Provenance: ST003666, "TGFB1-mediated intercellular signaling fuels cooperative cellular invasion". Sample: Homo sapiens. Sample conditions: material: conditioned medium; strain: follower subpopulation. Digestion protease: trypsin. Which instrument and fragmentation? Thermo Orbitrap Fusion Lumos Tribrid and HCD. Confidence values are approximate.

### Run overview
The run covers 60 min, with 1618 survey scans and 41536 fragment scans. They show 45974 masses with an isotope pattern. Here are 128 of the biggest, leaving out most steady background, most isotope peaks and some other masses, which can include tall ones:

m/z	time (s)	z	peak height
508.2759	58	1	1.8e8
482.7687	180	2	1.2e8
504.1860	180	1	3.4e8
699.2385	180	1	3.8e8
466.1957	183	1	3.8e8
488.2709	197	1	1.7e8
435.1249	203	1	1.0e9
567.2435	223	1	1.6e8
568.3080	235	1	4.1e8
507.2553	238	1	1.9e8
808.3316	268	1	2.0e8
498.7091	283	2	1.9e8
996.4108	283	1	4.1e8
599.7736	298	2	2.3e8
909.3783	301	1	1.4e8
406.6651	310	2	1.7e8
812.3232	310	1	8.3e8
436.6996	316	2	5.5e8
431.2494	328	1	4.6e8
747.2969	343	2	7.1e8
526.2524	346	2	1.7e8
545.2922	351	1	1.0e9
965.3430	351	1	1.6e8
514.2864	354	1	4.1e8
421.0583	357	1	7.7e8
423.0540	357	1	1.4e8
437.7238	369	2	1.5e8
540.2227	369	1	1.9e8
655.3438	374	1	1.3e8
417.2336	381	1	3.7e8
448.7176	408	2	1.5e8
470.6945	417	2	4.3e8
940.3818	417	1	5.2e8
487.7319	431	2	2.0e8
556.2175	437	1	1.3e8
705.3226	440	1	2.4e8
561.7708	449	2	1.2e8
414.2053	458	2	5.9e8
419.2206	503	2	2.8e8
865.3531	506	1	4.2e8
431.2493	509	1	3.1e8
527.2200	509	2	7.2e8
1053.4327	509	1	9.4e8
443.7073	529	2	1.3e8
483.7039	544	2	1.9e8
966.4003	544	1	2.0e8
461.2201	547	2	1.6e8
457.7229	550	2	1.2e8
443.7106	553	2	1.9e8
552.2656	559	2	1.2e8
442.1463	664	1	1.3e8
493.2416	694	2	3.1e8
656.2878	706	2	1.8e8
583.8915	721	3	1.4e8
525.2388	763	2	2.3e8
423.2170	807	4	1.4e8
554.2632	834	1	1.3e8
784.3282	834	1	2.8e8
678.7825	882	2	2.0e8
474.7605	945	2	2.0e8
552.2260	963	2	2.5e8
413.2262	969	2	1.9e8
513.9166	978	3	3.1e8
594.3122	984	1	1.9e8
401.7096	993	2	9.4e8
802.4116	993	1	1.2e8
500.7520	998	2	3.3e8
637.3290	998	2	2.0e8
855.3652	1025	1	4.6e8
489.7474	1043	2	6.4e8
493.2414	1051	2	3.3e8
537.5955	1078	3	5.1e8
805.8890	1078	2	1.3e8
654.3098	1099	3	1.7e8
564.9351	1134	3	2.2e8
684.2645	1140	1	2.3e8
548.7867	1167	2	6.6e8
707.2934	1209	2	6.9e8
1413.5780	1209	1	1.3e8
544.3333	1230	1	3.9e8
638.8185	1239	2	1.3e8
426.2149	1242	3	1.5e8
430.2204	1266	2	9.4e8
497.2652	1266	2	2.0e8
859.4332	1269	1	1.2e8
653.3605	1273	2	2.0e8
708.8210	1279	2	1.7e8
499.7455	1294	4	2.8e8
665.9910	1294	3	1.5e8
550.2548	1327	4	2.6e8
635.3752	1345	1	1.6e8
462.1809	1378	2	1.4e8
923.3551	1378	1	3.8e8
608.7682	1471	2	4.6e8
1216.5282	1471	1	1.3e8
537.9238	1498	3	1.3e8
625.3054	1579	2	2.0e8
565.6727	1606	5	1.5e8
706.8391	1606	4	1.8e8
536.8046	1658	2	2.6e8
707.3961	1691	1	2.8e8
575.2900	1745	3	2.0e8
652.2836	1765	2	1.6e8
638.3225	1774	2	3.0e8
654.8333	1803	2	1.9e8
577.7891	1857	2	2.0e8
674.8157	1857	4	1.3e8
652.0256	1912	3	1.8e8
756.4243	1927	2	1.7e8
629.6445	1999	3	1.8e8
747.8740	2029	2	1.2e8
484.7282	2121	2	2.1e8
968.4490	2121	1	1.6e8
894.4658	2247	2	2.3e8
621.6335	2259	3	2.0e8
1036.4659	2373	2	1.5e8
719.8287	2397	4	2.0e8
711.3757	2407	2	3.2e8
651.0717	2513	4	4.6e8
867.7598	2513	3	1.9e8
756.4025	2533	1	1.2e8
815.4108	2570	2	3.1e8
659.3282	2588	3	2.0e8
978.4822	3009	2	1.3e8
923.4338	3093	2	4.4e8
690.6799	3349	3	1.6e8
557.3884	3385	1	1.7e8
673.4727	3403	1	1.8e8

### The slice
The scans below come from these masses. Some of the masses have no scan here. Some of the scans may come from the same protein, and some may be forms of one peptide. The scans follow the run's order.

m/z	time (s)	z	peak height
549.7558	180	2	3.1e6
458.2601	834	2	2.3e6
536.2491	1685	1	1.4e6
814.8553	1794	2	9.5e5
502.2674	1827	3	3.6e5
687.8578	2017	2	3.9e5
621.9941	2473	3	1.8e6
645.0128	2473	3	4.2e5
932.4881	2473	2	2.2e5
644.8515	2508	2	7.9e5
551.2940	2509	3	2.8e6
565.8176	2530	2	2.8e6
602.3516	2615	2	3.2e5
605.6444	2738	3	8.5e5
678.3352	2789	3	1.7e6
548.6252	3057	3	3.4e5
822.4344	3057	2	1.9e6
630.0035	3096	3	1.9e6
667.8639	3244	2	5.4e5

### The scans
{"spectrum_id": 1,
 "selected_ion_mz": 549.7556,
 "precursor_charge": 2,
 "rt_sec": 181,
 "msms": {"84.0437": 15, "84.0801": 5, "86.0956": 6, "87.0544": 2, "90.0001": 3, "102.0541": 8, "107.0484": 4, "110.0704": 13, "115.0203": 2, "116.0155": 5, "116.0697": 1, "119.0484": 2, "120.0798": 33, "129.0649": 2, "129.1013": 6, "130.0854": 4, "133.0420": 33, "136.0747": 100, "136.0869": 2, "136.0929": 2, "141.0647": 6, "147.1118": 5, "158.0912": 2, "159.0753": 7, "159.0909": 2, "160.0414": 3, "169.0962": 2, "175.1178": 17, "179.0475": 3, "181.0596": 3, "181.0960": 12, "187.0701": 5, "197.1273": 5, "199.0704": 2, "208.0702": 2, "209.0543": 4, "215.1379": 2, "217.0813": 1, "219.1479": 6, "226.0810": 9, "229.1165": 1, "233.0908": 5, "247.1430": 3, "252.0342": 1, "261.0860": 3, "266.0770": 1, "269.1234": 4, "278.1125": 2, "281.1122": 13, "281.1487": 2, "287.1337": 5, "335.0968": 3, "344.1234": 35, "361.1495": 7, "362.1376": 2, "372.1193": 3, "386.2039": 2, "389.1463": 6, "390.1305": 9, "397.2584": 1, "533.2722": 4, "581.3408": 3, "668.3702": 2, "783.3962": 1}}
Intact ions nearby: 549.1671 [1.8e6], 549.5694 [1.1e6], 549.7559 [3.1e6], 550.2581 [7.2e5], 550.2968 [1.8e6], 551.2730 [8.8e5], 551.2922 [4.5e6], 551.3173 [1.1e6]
Best candidate: GEEDSPSHIK (confidence 90%)
From: Stanniocalcin-1 (STC1, P52823)
Peak assignments:
- 84.0437: Imm-E-H2O
- 84.0801: Imm-K-NH3
- 86.0956: Imm-L/I
- 102.0541: Imm-E
- 110.0704: Imm-H
- 129.1013: y1-H2O
- 130.0854: y1-NH3
- 147.1118: y1
- 159.0753: a2
- 187.0701: b2
- 397.2584: y3
- 581.3408: y5
- 668.3702: y6
- 783.3962: y7

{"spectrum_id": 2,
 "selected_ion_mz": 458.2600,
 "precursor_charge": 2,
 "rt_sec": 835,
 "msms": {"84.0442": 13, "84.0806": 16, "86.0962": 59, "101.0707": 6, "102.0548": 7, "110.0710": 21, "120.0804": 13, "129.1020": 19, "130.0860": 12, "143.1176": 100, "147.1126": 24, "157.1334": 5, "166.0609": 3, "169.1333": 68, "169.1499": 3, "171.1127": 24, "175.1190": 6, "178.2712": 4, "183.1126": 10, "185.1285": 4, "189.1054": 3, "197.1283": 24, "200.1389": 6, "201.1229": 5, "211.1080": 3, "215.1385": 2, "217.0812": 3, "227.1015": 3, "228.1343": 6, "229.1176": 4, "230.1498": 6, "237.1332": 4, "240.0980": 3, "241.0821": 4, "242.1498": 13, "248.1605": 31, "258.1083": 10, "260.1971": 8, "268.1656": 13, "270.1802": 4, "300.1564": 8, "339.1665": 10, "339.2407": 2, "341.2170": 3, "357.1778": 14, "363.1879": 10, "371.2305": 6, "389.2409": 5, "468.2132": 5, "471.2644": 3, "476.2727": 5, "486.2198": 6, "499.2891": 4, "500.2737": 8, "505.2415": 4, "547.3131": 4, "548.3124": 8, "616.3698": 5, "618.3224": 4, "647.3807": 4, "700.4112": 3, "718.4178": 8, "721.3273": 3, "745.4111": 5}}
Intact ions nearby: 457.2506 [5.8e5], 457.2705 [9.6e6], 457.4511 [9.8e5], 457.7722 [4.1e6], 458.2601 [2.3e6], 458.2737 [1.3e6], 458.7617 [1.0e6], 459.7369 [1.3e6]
Best candidate: GIEVQEIK (confidence 98%)
From: Peptidyl-glycine alpha-amidating monooxygenase (PAM, P19021)
Peak assignments:
- 84.0442: Imm-E-H2O
- 84.0806: Imm-K-NH3
- 86.0962: Imm-L/I
- 101.0707: Imm-Q
- 102.0548: Imm-E
- 129.1020: y1-H2O
- 130.0860: y1-NH3
- 143.1176: a2
- 147.1126: y1
- 171.1127: b2
- 260.1971: y2
- 300.1564: b3
- 339.1665: internal EVQ-H2O
- 357.1778: internal EVQ
- 371.2305: y3-H2O
- 389.2409: y3
- 486.2198: internal EVQE
- 499.2891: y4-H2O
- 500.2737: y4-NH3
- 616.3698: y5
- 745.4111: y6

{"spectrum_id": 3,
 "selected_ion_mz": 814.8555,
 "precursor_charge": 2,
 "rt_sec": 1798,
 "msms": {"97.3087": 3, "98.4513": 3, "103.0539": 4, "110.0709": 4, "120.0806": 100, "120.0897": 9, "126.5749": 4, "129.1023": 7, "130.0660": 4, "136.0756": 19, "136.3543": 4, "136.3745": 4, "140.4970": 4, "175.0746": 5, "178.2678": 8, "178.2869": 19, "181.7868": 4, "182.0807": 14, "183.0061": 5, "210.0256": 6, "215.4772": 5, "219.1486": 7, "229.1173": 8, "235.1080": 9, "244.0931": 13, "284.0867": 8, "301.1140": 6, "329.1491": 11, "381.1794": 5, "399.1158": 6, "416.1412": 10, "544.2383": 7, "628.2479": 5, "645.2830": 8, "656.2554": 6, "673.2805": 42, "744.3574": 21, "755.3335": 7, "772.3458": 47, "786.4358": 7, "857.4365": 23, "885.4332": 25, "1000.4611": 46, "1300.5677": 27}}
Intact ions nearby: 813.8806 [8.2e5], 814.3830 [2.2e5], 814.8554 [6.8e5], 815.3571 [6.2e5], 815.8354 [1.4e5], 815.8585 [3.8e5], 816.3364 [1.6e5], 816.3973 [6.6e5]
Best candidate: REEEEVLDQGDFY (confidence 99%)
From: Peptidyl-glycine alpha-amidating monooxygenase (PAM, P19021)
Peak assignments:
- 120.0806: Imm-F
- 136.0756: Imm-Y
- 182.0807: y1
- 229.1173: internal EV
- 244.0931: internal DQ
- 301.1140: internal DQG
- 329.1491: y2
- 416.1412: internal DQGD
- 544.2383: b4
- 645.2830: a5
- 656.2554: b5-NH3
- 673.2805: b5
- 744.3574: a6
- 772.3458: b6
- 857.4365: a7
- 885.4332: b7
- 1000.4611: b8
- 1300.5677: b11

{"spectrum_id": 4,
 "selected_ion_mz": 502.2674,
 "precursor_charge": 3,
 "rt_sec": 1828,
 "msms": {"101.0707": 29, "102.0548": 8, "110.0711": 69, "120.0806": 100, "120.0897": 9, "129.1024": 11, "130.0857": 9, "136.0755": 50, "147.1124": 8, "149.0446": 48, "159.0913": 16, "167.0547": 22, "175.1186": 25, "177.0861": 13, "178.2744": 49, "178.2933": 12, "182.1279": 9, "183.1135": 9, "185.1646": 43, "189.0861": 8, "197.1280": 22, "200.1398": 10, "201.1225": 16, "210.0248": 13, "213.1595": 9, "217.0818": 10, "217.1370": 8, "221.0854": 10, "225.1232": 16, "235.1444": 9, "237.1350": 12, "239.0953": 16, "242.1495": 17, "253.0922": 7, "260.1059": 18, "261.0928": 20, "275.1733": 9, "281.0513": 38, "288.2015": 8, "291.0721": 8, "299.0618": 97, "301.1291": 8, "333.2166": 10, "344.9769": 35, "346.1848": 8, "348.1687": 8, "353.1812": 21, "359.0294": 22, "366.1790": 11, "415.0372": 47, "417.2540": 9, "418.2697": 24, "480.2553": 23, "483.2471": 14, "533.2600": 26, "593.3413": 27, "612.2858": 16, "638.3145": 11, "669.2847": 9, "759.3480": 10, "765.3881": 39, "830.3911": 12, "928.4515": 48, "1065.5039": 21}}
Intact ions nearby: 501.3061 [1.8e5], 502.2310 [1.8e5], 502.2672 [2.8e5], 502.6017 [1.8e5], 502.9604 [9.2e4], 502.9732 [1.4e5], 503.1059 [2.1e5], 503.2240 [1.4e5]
Best candidate: VLQVHYGDISAFR (confidence 99%)
From: Peptidyl-glycine alpha-amidating monooxygenase (PAM, P19021)
Peak assignments:
- 101.0707: Imm-Q
- 110.0711: Imm-H
- 120.0806: Imm-F
- 136.0755: Imm-Y
- 175.1186: y1
- 185.1646: a2
- 213.1595: b2
- 480.2553: y4
- 533.2600: y9²⁺
- 593.3413: y5
- 638.3145: y11-NH3²⁺
- 765.3881: y7
- 928.4515: y8
- 1065.5039: y9

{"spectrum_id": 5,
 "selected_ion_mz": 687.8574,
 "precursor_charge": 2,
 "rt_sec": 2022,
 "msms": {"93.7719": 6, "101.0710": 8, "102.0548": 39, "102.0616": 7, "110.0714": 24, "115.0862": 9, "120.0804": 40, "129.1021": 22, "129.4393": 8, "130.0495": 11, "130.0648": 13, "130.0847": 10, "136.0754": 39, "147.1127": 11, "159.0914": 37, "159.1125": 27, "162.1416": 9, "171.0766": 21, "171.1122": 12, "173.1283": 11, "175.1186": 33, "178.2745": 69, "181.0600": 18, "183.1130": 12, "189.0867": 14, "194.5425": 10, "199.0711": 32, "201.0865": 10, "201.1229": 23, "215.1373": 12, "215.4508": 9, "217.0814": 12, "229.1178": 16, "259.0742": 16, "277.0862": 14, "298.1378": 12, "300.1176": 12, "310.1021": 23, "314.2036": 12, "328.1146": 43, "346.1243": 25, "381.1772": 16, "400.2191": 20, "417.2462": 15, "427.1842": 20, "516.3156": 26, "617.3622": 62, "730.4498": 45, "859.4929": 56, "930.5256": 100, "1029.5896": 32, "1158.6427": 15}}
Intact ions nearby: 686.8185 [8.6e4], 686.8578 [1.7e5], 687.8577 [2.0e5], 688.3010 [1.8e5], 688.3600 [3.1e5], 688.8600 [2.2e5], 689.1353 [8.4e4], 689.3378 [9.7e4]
Best candidate: ESEVAELTVLER (confidence 99%)
From: Roundabout homolog 1 (ROBO1, Q9Y6N7)
Peak assignments:
- 102.0548: a1
- 171.1122: internal VA
- 173.1283: internal TV-CO
- 175.1186: y1
- 183.1130: internal TV-H2O
- 189.0867: a2
- 199.0711: b2-H2O
- 201.0865: internal AE
- 201.1229: internal TV
- 215.1373: internal LT
- 217.0814: b2
- 229.1178: internal EV
- 328.1146: b3-H2O
- 346.1243: b3
- 400.2191: y3-NH3
- 417.2462: y3
- 427.1842: b4-H2O
- 516.3156: y4
- 617.3622: y5
- 730.4498: y6
- 859.4929: y7
- 930.5256: y8
- 1029.5896: y9
- 1158.6427: y10

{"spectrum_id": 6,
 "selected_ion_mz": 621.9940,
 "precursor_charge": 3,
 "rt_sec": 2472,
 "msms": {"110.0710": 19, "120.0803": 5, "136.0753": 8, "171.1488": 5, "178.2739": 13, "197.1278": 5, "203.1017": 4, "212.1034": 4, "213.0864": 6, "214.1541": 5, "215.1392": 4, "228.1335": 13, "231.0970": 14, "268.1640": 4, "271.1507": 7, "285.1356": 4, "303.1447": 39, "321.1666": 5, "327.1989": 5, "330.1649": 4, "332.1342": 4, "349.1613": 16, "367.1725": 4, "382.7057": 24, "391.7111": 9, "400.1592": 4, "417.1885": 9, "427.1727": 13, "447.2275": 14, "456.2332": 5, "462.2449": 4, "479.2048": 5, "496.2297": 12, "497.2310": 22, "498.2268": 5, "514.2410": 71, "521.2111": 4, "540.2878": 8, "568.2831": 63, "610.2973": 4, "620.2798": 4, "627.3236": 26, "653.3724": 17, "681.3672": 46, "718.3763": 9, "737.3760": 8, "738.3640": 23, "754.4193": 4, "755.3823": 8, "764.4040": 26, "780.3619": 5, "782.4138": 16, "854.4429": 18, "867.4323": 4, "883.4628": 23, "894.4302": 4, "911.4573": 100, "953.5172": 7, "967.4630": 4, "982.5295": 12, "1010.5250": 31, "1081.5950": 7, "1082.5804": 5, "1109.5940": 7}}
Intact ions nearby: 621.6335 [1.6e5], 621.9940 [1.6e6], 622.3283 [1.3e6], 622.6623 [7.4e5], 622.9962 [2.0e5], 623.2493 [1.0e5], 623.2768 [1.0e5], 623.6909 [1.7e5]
Best candidate: RNPEAITEVVQLPNHF (confidence 99%)
From: Stanniocalcin-1 (STC1, P52823)
Peak assignments:
- 110.0710: Imm-H
- 120.0803: Imm-F
- 197.1278: internal IT-H2O
- 203.1017: internal TE-CO
- 212.1034: internal NP
- 213.0864: internal TE-H2O
- 215.1392: internal IT
- 228.1335: internal VQ
- 231.0970: internal TE
- 271.1507: b2
- 285.1356: y2-H2O
- 303.1447: y2
- 330.1649: internal TEV
- 349.1613: internal PNH
- 382.7057: b7-H2O²⁺
- 391.7111: b7²⁺
- 400.1592: y3-NH3
- 417.1885: y3
- 447.2275: b8-H2O²⁺
- 456.2332: b8²⁺
- 462.2449: internal LPNH
- 496.2297: y4-H2O
- 514.2410: y4
- 540.2878: a5
- 568.2831: b5
- 610.2973: y5-NH3
- 627.3236: y5
- 653.3724: a6
- 681.3672: b6
- 754.4193: a7
- 755.3823: y6
- 764.4040: b7-H2O
- 782.4138: b7
- 854.4429: y7
- 883.4628: a8
- 894.4302: b8-NH3
- 911.4573: b8
- 953.5172: y8
- 982.5295: a9
- 1010.5250: b9
- 1081.5950: a10
- 1109.5940: b10

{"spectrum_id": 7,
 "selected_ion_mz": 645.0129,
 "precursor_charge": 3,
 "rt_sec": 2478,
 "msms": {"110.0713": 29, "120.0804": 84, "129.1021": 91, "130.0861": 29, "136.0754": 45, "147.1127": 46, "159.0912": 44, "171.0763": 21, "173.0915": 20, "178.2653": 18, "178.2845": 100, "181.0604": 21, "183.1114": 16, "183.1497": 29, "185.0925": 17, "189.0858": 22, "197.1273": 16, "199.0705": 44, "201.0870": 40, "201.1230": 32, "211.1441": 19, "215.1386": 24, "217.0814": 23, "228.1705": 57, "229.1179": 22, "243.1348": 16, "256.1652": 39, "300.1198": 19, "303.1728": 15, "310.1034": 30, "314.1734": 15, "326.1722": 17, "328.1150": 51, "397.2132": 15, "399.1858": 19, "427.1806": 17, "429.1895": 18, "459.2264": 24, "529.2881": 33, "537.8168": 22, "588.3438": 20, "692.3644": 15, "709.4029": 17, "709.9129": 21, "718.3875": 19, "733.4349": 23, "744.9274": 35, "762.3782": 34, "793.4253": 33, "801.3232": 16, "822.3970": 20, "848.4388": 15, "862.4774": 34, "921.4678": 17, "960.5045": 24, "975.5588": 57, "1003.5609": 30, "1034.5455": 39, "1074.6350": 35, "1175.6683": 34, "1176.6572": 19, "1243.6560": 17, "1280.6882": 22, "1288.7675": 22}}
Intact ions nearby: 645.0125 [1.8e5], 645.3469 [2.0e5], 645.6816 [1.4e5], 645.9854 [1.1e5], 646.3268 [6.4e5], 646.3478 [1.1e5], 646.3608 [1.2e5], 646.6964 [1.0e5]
Compared with scan 5, the neutral mass is about 558.32 Da heavier. Recurring here: that scan's b2. Shifted by that mass: scan 5's y1 to 733.4349 (y6 here), y3 to 975.5588 (y8 here), y4 to 1074.6350 (y9 here), y5 to 1175.6683 (y10 here), y6 to 1288.7675 (y11 here).
Best candidate: ESEVAELTVLERPSFVK (confidence 99%)
From: Roundabout homolog 1 (ROBO1, Q9Y6N7)
Peak assignments:
- 120.0804: Imm-F
- 129.1021: y1-H2O
- 130.0861: y1-NH3
- 147.1127: y1
- 189.0858: a2
- 197.1273: y3²⁺
- 199.0705: b2-H2O
- 217.0814: b2
- 228.1705: y2-H2O
- 314.1734: internal AEL
- 328.1150: b3-H2O
- 427.1806: b4-H2O
- 537.8168: y9²⁺
- 588.3438: y10²⁺
- 709.4029: y12²⁺
- 718.3875: b13-H2O²⁺
- 733.4349: y6
- 744.9274: y13²⁺
- 762.3782: b14-NH3²⁺
- 862.4774: y7
- 975.5588: y8
- 1074.6350: y9
- 1175.6683: y10
- 1288.7675: y11

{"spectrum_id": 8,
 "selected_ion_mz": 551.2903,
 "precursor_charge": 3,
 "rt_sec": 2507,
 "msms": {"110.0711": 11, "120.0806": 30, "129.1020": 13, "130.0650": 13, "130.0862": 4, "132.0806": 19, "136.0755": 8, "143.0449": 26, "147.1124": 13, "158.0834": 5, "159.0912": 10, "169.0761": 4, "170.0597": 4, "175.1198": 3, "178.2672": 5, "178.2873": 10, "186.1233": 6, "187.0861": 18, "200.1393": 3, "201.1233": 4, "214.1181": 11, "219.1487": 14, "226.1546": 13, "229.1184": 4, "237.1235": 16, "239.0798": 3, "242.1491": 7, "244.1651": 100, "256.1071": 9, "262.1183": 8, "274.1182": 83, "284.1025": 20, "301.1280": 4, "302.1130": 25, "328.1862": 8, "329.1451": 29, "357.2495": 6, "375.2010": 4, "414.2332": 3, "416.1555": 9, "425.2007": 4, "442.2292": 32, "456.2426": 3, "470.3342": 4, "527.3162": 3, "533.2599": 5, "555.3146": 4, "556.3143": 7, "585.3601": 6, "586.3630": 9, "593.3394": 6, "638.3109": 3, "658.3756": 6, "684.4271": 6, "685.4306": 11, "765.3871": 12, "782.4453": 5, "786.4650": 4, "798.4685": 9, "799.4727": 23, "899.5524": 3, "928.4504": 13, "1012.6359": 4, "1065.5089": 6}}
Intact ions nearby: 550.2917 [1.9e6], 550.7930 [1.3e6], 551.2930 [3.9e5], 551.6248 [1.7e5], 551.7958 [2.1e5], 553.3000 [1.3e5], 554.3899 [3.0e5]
Relative to scan 4, the neutral mass is about 147.07 Da heavier. Shared peaks include that scan's y1, y5, y7, y8, y9 and y9²⁺.
Best candidate: FVLQVHYGDISAFR (confidence 80%)
From: Peptidyl-glycine alpha-amidating monooxygenase (PAM, P19021), if the peptide is right
Peak assignments:
- 110.0711: Imm-H
- 120.0806: Imm-F
- 136.0755: Imm-Y
- 175.1198: y1
- 219.1487: a2
- 533.2599: y9²⁺
- 593.3394: y5
- 638.3109: y11-NH3²⁺
- 765.3871: y7
- 928.4504: y8
- 1065.5089: y9

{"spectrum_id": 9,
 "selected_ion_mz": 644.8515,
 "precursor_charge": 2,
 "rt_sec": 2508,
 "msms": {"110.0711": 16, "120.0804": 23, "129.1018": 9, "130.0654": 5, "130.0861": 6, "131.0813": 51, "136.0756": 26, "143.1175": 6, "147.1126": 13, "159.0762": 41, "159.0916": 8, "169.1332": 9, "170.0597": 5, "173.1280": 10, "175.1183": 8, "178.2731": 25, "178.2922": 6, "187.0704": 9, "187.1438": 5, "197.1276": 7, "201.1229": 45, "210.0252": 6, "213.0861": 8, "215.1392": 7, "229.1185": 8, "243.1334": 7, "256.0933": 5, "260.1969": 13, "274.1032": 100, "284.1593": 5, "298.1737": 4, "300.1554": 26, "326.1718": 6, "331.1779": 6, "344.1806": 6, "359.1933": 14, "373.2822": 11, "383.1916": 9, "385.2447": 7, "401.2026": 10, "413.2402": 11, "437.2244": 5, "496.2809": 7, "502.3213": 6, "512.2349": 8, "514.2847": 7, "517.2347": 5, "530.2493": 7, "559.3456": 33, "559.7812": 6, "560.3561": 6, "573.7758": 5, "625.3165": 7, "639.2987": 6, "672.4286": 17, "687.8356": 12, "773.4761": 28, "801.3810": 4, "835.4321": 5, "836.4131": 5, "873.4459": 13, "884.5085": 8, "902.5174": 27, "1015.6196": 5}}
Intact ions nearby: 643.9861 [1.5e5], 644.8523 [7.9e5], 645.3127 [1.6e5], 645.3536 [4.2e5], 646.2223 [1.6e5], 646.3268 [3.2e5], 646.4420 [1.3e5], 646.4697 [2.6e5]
Best candidate: SADIETIGEILK (confidence 99%)
From: Heterogeneous nuclear ribonucleoprotein K (HNRNPK, P61978)
Peak assignments:
- 129.1018: y1-H2O
- 130.0861: y1-NH3
- 131.0813: a2
- 147.1126: y1
- 159.0762: b2
- 187.0704: internal AD
- 187.1438: internal TI-CO
- 197.1276: internal TI-H2O
- 201.1229: internal DI-CO
- 215.1392: internal TI
- 229.1185: internal DI
- 243.1334: internal IE
- 256.0933: b3-H2O
- 260.1969: y2
- 274.1032: b3
- 300.1554: internal ADI
- 326.1718: internal IET-H2O
- 344.1806: internal IET
- 373.2822: y3
- 401.2026: internal ETIG
- 413.2402: internal IGEI
- 502.3213: y4
- 559.3456: y5
- 672.4286: y6
- 773.4761: y7
- 884.5085: y8-H2O
- 902.5174: y8

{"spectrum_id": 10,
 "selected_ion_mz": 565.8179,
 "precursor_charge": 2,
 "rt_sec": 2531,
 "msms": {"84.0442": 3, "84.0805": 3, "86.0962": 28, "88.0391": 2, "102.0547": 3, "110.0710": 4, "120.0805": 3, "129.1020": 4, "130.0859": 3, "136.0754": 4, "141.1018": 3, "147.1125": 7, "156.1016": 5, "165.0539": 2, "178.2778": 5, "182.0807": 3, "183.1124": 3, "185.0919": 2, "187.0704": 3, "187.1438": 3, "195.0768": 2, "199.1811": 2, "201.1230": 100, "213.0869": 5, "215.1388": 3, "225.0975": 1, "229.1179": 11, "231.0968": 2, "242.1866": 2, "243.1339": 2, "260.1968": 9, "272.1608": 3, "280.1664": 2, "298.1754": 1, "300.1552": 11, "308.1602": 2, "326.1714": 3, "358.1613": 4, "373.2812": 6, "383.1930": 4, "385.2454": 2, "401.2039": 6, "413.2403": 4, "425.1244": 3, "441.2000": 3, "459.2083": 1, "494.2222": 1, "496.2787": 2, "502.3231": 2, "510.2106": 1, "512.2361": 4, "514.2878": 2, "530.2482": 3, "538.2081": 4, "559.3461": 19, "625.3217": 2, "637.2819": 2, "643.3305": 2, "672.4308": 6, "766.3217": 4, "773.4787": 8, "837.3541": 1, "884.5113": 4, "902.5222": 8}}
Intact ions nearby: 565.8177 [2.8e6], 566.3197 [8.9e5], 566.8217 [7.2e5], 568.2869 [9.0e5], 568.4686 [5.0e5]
Compared with scan 9, this peptide measures about 158.07 Da lighter. Shared peaks include that scan's y1, y2, y3, y4, y5, y6, y7 and y8.
Best candidate: DIETIGEILK (confidence 99%)
From: Heterogeneous nuclear ribonucleoprotein K (HNRNPK, P61978)
Peak assignments:
- 84.0442: Imm-E-H2O
- 84.0805: Imm-K-NH3
- 86.0962: Imm-L/I
- 88.0391: a1
- 102.0547: Imm-E
- 129.1020: y1-H2O
- 130.0859: y1-NH3
- 147.1125: y1
- 187.0704: internal GE
- 187.1438: internal TI-CO
- 201.1230: a2
- 213.0869: internal ET-H2O
- 215.1388: internal TI
- 229.1179: b2
- 231.0968: internal ET
- 242.1866: y2-H2O
- 243.1339: internal IE
- 260.1968: y2
- 272.1608: internal TIG
- 300.1552: internal IGE
- 358.1613: b3
- 373.2812: y3
- 401.2039: internal ETIG
- 413.2403: internal IGEI
- 441.2000: b4-H2O
- 459.2083: b4
- 502.3231: y4
- 559.3461: y5
- 672.4308: y6
- 773.4787: y7
- 884.5113: y8-H2O
- 902.5222: y8

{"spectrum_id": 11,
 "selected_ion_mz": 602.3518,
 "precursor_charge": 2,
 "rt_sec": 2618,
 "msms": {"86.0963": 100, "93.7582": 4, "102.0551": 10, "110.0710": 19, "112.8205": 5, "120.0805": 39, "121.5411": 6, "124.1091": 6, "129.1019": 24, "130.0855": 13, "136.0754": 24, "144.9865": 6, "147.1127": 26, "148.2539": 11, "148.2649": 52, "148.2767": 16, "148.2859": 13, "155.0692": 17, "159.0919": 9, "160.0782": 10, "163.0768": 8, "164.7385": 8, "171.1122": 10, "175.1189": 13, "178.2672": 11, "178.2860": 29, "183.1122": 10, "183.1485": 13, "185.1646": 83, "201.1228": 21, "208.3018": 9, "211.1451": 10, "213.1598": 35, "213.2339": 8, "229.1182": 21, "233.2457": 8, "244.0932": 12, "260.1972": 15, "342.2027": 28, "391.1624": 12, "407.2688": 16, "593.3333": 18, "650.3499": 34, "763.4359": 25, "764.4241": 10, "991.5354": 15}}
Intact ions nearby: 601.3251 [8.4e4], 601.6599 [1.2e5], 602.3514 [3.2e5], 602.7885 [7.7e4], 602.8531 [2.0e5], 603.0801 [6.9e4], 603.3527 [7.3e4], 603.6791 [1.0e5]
Best candidate: LVEVLGGEFLK (confidence 99%)
From: Importin subunit beta-1 (KPNB1, Q14974)
Peak assignments:
- 86.0963: Imm-L/I
- 102.0551: Imm-E
- 120.0805: Imm-F
- 129.1019: y1-H2O
- 130.0855: y1-NH3
- 147.1127: y1
- 171.1122: internal LG
- 185.1646: a2
- 201.1228: internal VE-CO
- 213.1598: b2
- 229.1182: internal VE
- 244.0932: internal GGE
- 260.1972: y2
- 342.2027: b3
- 391.1624: internal GGEF
- 407.2688: y3
- 593.3333: y5
- 650.3499: y6
- 763.4359: y7
- 991.5354: y9

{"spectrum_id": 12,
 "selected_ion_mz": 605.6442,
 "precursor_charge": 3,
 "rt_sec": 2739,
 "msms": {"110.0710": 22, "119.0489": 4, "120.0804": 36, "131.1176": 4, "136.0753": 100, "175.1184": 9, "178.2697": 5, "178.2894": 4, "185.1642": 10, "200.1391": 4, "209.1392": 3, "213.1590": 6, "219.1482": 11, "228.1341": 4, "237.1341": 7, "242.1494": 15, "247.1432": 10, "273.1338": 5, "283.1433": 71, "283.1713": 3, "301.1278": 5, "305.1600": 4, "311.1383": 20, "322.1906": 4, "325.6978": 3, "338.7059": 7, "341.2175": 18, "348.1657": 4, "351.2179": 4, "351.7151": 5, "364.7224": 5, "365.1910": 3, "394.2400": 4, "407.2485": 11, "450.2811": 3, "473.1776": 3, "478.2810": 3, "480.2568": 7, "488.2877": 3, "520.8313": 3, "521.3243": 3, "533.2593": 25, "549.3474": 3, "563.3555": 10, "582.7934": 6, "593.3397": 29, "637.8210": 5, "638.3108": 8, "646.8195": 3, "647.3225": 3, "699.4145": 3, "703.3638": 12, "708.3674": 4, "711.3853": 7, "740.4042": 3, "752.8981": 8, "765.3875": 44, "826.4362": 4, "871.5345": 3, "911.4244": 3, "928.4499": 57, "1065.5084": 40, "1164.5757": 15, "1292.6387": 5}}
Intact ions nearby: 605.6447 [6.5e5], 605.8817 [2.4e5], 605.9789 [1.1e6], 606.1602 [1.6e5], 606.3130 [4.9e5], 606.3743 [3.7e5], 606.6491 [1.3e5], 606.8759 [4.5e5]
Compared with scan 4, the neutral mass is about 310.13 Da heavier. Recurring here: that scan's y1, y4, y5, y7, y8, y9 and y9²⁺.
Best candidate: YFVLQVHYGDISAFR (confidence 99%)
From: Peptidyl-glycine alpha-amidating monooxygenase (PAM, P19021)
Peak assignments:
- 110.0710: Imm-H
- 120.0804: Imm-F
- 136.0753: Imm-Y
- 175.1184: y1
- 185.1642: internal VL-CO
- 200.1391: internal QV-CO
- 209.1392: internal VH-CO
- 213.1590: internal VL
- 219.1482: internal FV-CO
- 228.1341: internal QV
- 237.1341: internal VH
- 242.1494: internal LQ
- 247.1432: internal FV
- 273.1338: internal HY-CO
- 283.1433: a2
- 301.1278: internal HY
- 305.1600: y2-NH3
- 311.1383: b2
- 322.1906: y2
- 341.2175: internal VLQ
- 365.1910: internal QVH
- 473.1776: internal HYGD
- 480.2568: y4
- 488.2877: internal FVLQ
- 533.2593: y9²⁺
- 582.7934: y10²⁺
- 593.3397: y5
- 637.8210: y11-H2O²⁺
- 638.3108: y11-NH3²⁺
- 646.8195: y11²⁺
- 647.3225: y11²⁺ iso1
- 703.3638: y12²⁺
- 708.3674: y6
- 752.8981: y13²⁺
- 765.3875: y7
- 826.4362: y14²⁺
- 911.4244: y8-NH3
- 928.4499: y8
- 1065.5084: y9
- 1164.5757: y10
- 1292.6387: y11

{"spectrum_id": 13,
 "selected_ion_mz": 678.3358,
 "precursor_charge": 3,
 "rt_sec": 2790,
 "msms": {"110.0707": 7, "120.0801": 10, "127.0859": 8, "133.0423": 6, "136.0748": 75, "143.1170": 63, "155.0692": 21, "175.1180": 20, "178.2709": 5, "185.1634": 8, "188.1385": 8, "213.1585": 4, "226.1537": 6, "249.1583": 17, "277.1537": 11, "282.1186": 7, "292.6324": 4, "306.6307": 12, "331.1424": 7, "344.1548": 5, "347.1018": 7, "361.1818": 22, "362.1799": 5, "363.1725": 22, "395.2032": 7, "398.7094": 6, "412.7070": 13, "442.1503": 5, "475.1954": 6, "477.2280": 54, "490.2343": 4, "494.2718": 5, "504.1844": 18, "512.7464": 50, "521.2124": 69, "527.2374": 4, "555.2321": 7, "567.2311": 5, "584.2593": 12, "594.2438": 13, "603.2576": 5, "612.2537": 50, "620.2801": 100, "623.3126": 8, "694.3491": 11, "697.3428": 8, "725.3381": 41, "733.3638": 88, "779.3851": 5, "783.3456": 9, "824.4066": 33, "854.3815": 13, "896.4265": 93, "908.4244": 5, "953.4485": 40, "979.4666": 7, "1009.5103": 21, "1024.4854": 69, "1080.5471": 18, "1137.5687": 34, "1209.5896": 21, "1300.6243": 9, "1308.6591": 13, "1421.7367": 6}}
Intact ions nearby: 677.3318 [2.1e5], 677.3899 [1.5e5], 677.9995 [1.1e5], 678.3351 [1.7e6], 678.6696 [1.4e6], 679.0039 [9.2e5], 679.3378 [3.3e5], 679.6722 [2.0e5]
Best candidate: none found

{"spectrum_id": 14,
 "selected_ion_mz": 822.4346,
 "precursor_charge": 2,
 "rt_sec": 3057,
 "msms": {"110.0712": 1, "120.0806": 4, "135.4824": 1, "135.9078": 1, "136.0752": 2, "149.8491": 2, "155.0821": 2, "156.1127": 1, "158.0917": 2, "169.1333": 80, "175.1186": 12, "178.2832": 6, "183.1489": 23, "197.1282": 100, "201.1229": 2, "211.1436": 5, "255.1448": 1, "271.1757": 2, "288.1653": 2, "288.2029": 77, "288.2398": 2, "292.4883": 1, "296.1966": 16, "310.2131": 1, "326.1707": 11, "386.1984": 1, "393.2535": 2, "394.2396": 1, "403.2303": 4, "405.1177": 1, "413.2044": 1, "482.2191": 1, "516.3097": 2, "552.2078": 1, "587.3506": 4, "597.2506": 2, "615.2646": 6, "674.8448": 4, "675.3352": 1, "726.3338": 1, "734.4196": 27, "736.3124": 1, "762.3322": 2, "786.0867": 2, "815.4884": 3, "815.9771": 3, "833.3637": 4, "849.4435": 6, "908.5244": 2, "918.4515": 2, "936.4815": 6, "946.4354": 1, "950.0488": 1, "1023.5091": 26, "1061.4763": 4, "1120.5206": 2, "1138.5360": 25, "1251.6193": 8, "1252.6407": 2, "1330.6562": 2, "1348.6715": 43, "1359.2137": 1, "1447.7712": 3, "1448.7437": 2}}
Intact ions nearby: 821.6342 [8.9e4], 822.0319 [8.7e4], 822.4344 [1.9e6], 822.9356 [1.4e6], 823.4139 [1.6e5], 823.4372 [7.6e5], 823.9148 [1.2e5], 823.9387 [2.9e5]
Best candidate: PVVPIDSSDFALDIR (confidence 99%)
From: Peptidyl-glycine alpha-amidating monooxygenase (PAM, P19021)
Peak assignments:
- 120.0806: Imm-F
- 158.0917: y1-NH3
- 169.1333: a2
- 175.1186: y1
- 183.1489: internal PI-CO
- 197.1282: b2
- 211.1436: internal PI
- 271.1757: y2-NH3
- 288.2029: y2
- 296.1966: b3
- 310.2131: internal VPI
- 326.1707: internal PID
- 393.2535: b4
- 403.2303: y3
- 413.2044: internal PIDS
- 516.3097: y4
- 587.3506: y5
- 615.2646: internal PIDSSD
- 674.8448: y12²⁺
- 734.4196: y6
- 849.4435: y7
- 936.4815: y8
- 1023.5091: y9
- 1120.5206: y10-H2O
- 1138.5360: y10
- 1251.6193: y11
- 1330.6562: y12-H2O
- 1348.6715: y12

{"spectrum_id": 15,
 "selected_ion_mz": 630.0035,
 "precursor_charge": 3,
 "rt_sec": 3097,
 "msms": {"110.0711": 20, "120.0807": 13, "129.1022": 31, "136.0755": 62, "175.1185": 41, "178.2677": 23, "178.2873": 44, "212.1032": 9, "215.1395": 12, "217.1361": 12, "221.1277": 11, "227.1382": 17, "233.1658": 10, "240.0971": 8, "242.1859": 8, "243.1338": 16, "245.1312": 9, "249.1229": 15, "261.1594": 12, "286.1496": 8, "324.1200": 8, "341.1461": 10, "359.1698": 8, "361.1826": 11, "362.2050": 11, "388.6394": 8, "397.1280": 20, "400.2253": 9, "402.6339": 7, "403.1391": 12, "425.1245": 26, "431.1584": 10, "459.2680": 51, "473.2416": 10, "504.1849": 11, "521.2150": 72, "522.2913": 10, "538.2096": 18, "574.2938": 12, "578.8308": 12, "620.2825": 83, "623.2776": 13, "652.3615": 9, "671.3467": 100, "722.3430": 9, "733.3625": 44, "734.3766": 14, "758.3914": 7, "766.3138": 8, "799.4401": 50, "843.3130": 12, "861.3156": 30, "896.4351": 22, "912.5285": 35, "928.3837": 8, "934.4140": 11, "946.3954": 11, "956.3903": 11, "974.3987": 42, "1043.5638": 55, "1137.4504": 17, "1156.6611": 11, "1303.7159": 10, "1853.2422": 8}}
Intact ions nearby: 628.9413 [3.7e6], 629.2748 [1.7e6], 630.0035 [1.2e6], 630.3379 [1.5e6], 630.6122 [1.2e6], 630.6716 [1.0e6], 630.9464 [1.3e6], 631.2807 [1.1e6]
Best candidate: IENEVFLSLPC[+57.0215]ILNAR (confidence 50%)
From: L-lactate dehydrogenase B chain (LDHB, P07195), if the peptide is right
Peak assignments:
- 120.0807: Imm-F
- 175.1185: y1
- 215.1395: a2
- 243.1338: b2
- 522.2913: y9²⁺
- 578.8308: y10²⁺
- 652.3615: y11²⁺
- 1043.5638: y9
- 1303.7159: y11

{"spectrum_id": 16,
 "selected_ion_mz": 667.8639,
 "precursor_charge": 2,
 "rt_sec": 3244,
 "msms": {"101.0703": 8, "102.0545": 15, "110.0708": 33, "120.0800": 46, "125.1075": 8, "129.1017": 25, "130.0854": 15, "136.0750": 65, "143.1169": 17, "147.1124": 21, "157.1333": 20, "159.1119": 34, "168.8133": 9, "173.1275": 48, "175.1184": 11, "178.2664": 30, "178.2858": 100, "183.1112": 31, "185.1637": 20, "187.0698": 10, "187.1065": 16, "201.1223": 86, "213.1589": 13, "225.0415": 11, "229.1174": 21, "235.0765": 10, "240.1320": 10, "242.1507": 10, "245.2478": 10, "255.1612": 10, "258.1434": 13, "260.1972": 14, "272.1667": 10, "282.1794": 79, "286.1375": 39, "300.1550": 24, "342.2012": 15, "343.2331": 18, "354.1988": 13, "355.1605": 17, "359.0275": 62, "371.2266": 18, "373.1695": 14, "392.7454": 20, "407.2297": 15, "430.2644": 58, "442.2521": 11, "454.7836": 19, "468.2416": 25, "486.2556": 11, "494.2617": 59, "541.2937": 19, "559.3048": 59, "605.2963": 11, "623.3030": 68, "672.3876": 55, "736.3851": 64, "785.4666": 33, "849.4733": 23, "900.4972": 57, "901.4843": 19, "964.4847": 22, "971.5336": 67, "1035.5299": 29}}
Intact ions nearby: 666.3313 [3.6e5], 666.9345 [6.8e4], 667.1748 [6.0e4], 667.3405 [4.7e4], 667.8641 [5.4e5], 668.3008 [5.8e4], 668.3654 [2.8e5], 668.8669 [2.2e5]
Best candidate: LSVADLIESM[+15.9949]LK (confidence 99%)
From: L-lactate dehydrogenase B chain (LDHB, P07195)
Peak assignments:
- 102.0545: Imm-E
- 129.1017: y1-H2O
- 130.0854: y1-NH3
- 147.1124: y1
- 173.1275: a2
- 183.1112: b2-H2O
- 201.1223: b2
- 240.1320: internal SVA-H2O
- 258.1434: internal SVA
- 260.1972: y2
- 282.1794: b3-H2O
- 286.1375: internal VAD
- 300.1550: internal ADL
- 342.2012: internal DLI
- 343.2331: a4
- 371.2266: b4
- 373.1695: internal SVAD
- 407.2297: y3
- 430.2644: y4-CH4SO
- 468.2416: b5-H2O
- 486.2556: b5
- 494.2617: y4
- 559.3048: y5-CH4SO
- 605.2963: y5-H2O
- 623.3030: y5
- 672.3876: y6-CH4SO
- 736.3851: y6
- 785.4666: y7-CH4SO
- 849.4733: y7
- 900.4972: y8-CH4SO
- 964.4847: y8
- 971.5336: y9-CH4SO
- 1035.5299: y9

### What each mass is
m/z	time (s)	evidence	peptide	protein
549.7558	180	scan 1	GEEDSPSHIK	STC1
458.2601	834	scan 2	GIEVQEIK	PAM
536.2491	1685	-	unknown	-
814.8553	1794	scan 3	REEEEVLDQGDFY	PAM
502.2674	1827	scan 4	VLQVHYGDISAFR	PAM
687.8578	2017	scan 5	ESEVAELTVLER	ROBO1
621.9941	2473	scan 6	RNPEAITEVVQLPNHF	STC1
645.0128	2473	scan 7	ESEVAELTVLERPSFVK	ROBO1
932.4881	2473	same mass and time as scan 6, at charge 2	RNPEAITEVVQLPNHF	STC1
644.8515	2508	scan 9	SADIETIGEILK	HNRNPK
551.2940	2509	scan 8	FVLQVHYGDISAFR (uncertain)	PAM, if the peptide is right
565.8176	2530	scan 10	DIETIGEILK	HNRNPK
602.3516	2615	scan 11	LVEVLGGEFLK	KPNB1
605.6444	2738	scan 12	YFVLQVHYGDISAFR	PAM
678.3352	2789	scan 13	unknown	-
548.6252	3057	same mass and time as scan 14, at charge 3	PVVPIDSSDFALDIR	PAM
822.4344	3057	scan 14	PVVPIDSSDFALDIR	PAM
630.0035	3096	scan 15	IENEVFLSLPC[+57.0215]ILNAR (uncertain)	LDHB, if the peptide is right
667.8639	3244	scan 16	LSVADLIESM[+15.9949]LK	LDHB

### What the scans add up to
- Scans 1 and 6: 2 peptides of Stanniocalcin-1 (STC1, P52823). These scans cover residues 140-155 and 231-240 of its 247 residues.
- Scans 2, 3, 4, 12 and 14: 5 peptides of Peptidyl-glycine alpha-amidating monooxygenase (PAM, P19021). These scans cover residues 48-62, 161-175, 379-391 and 821-828 of its 973 residues. Scan 8 may belong here too.
- Scans 5 and 7: 2 peptides of Roundabout homolog 1 (ROBO1, Q9Y6N7). These scans cover residues 250-266 of its 1651 residues.
- Scans 9 and 10: 2 peptides of Heterogeneous nuclear ribonucleoprotein K (HNRNPK, P61978). These scans cover residues 91-102 of its 463 residues.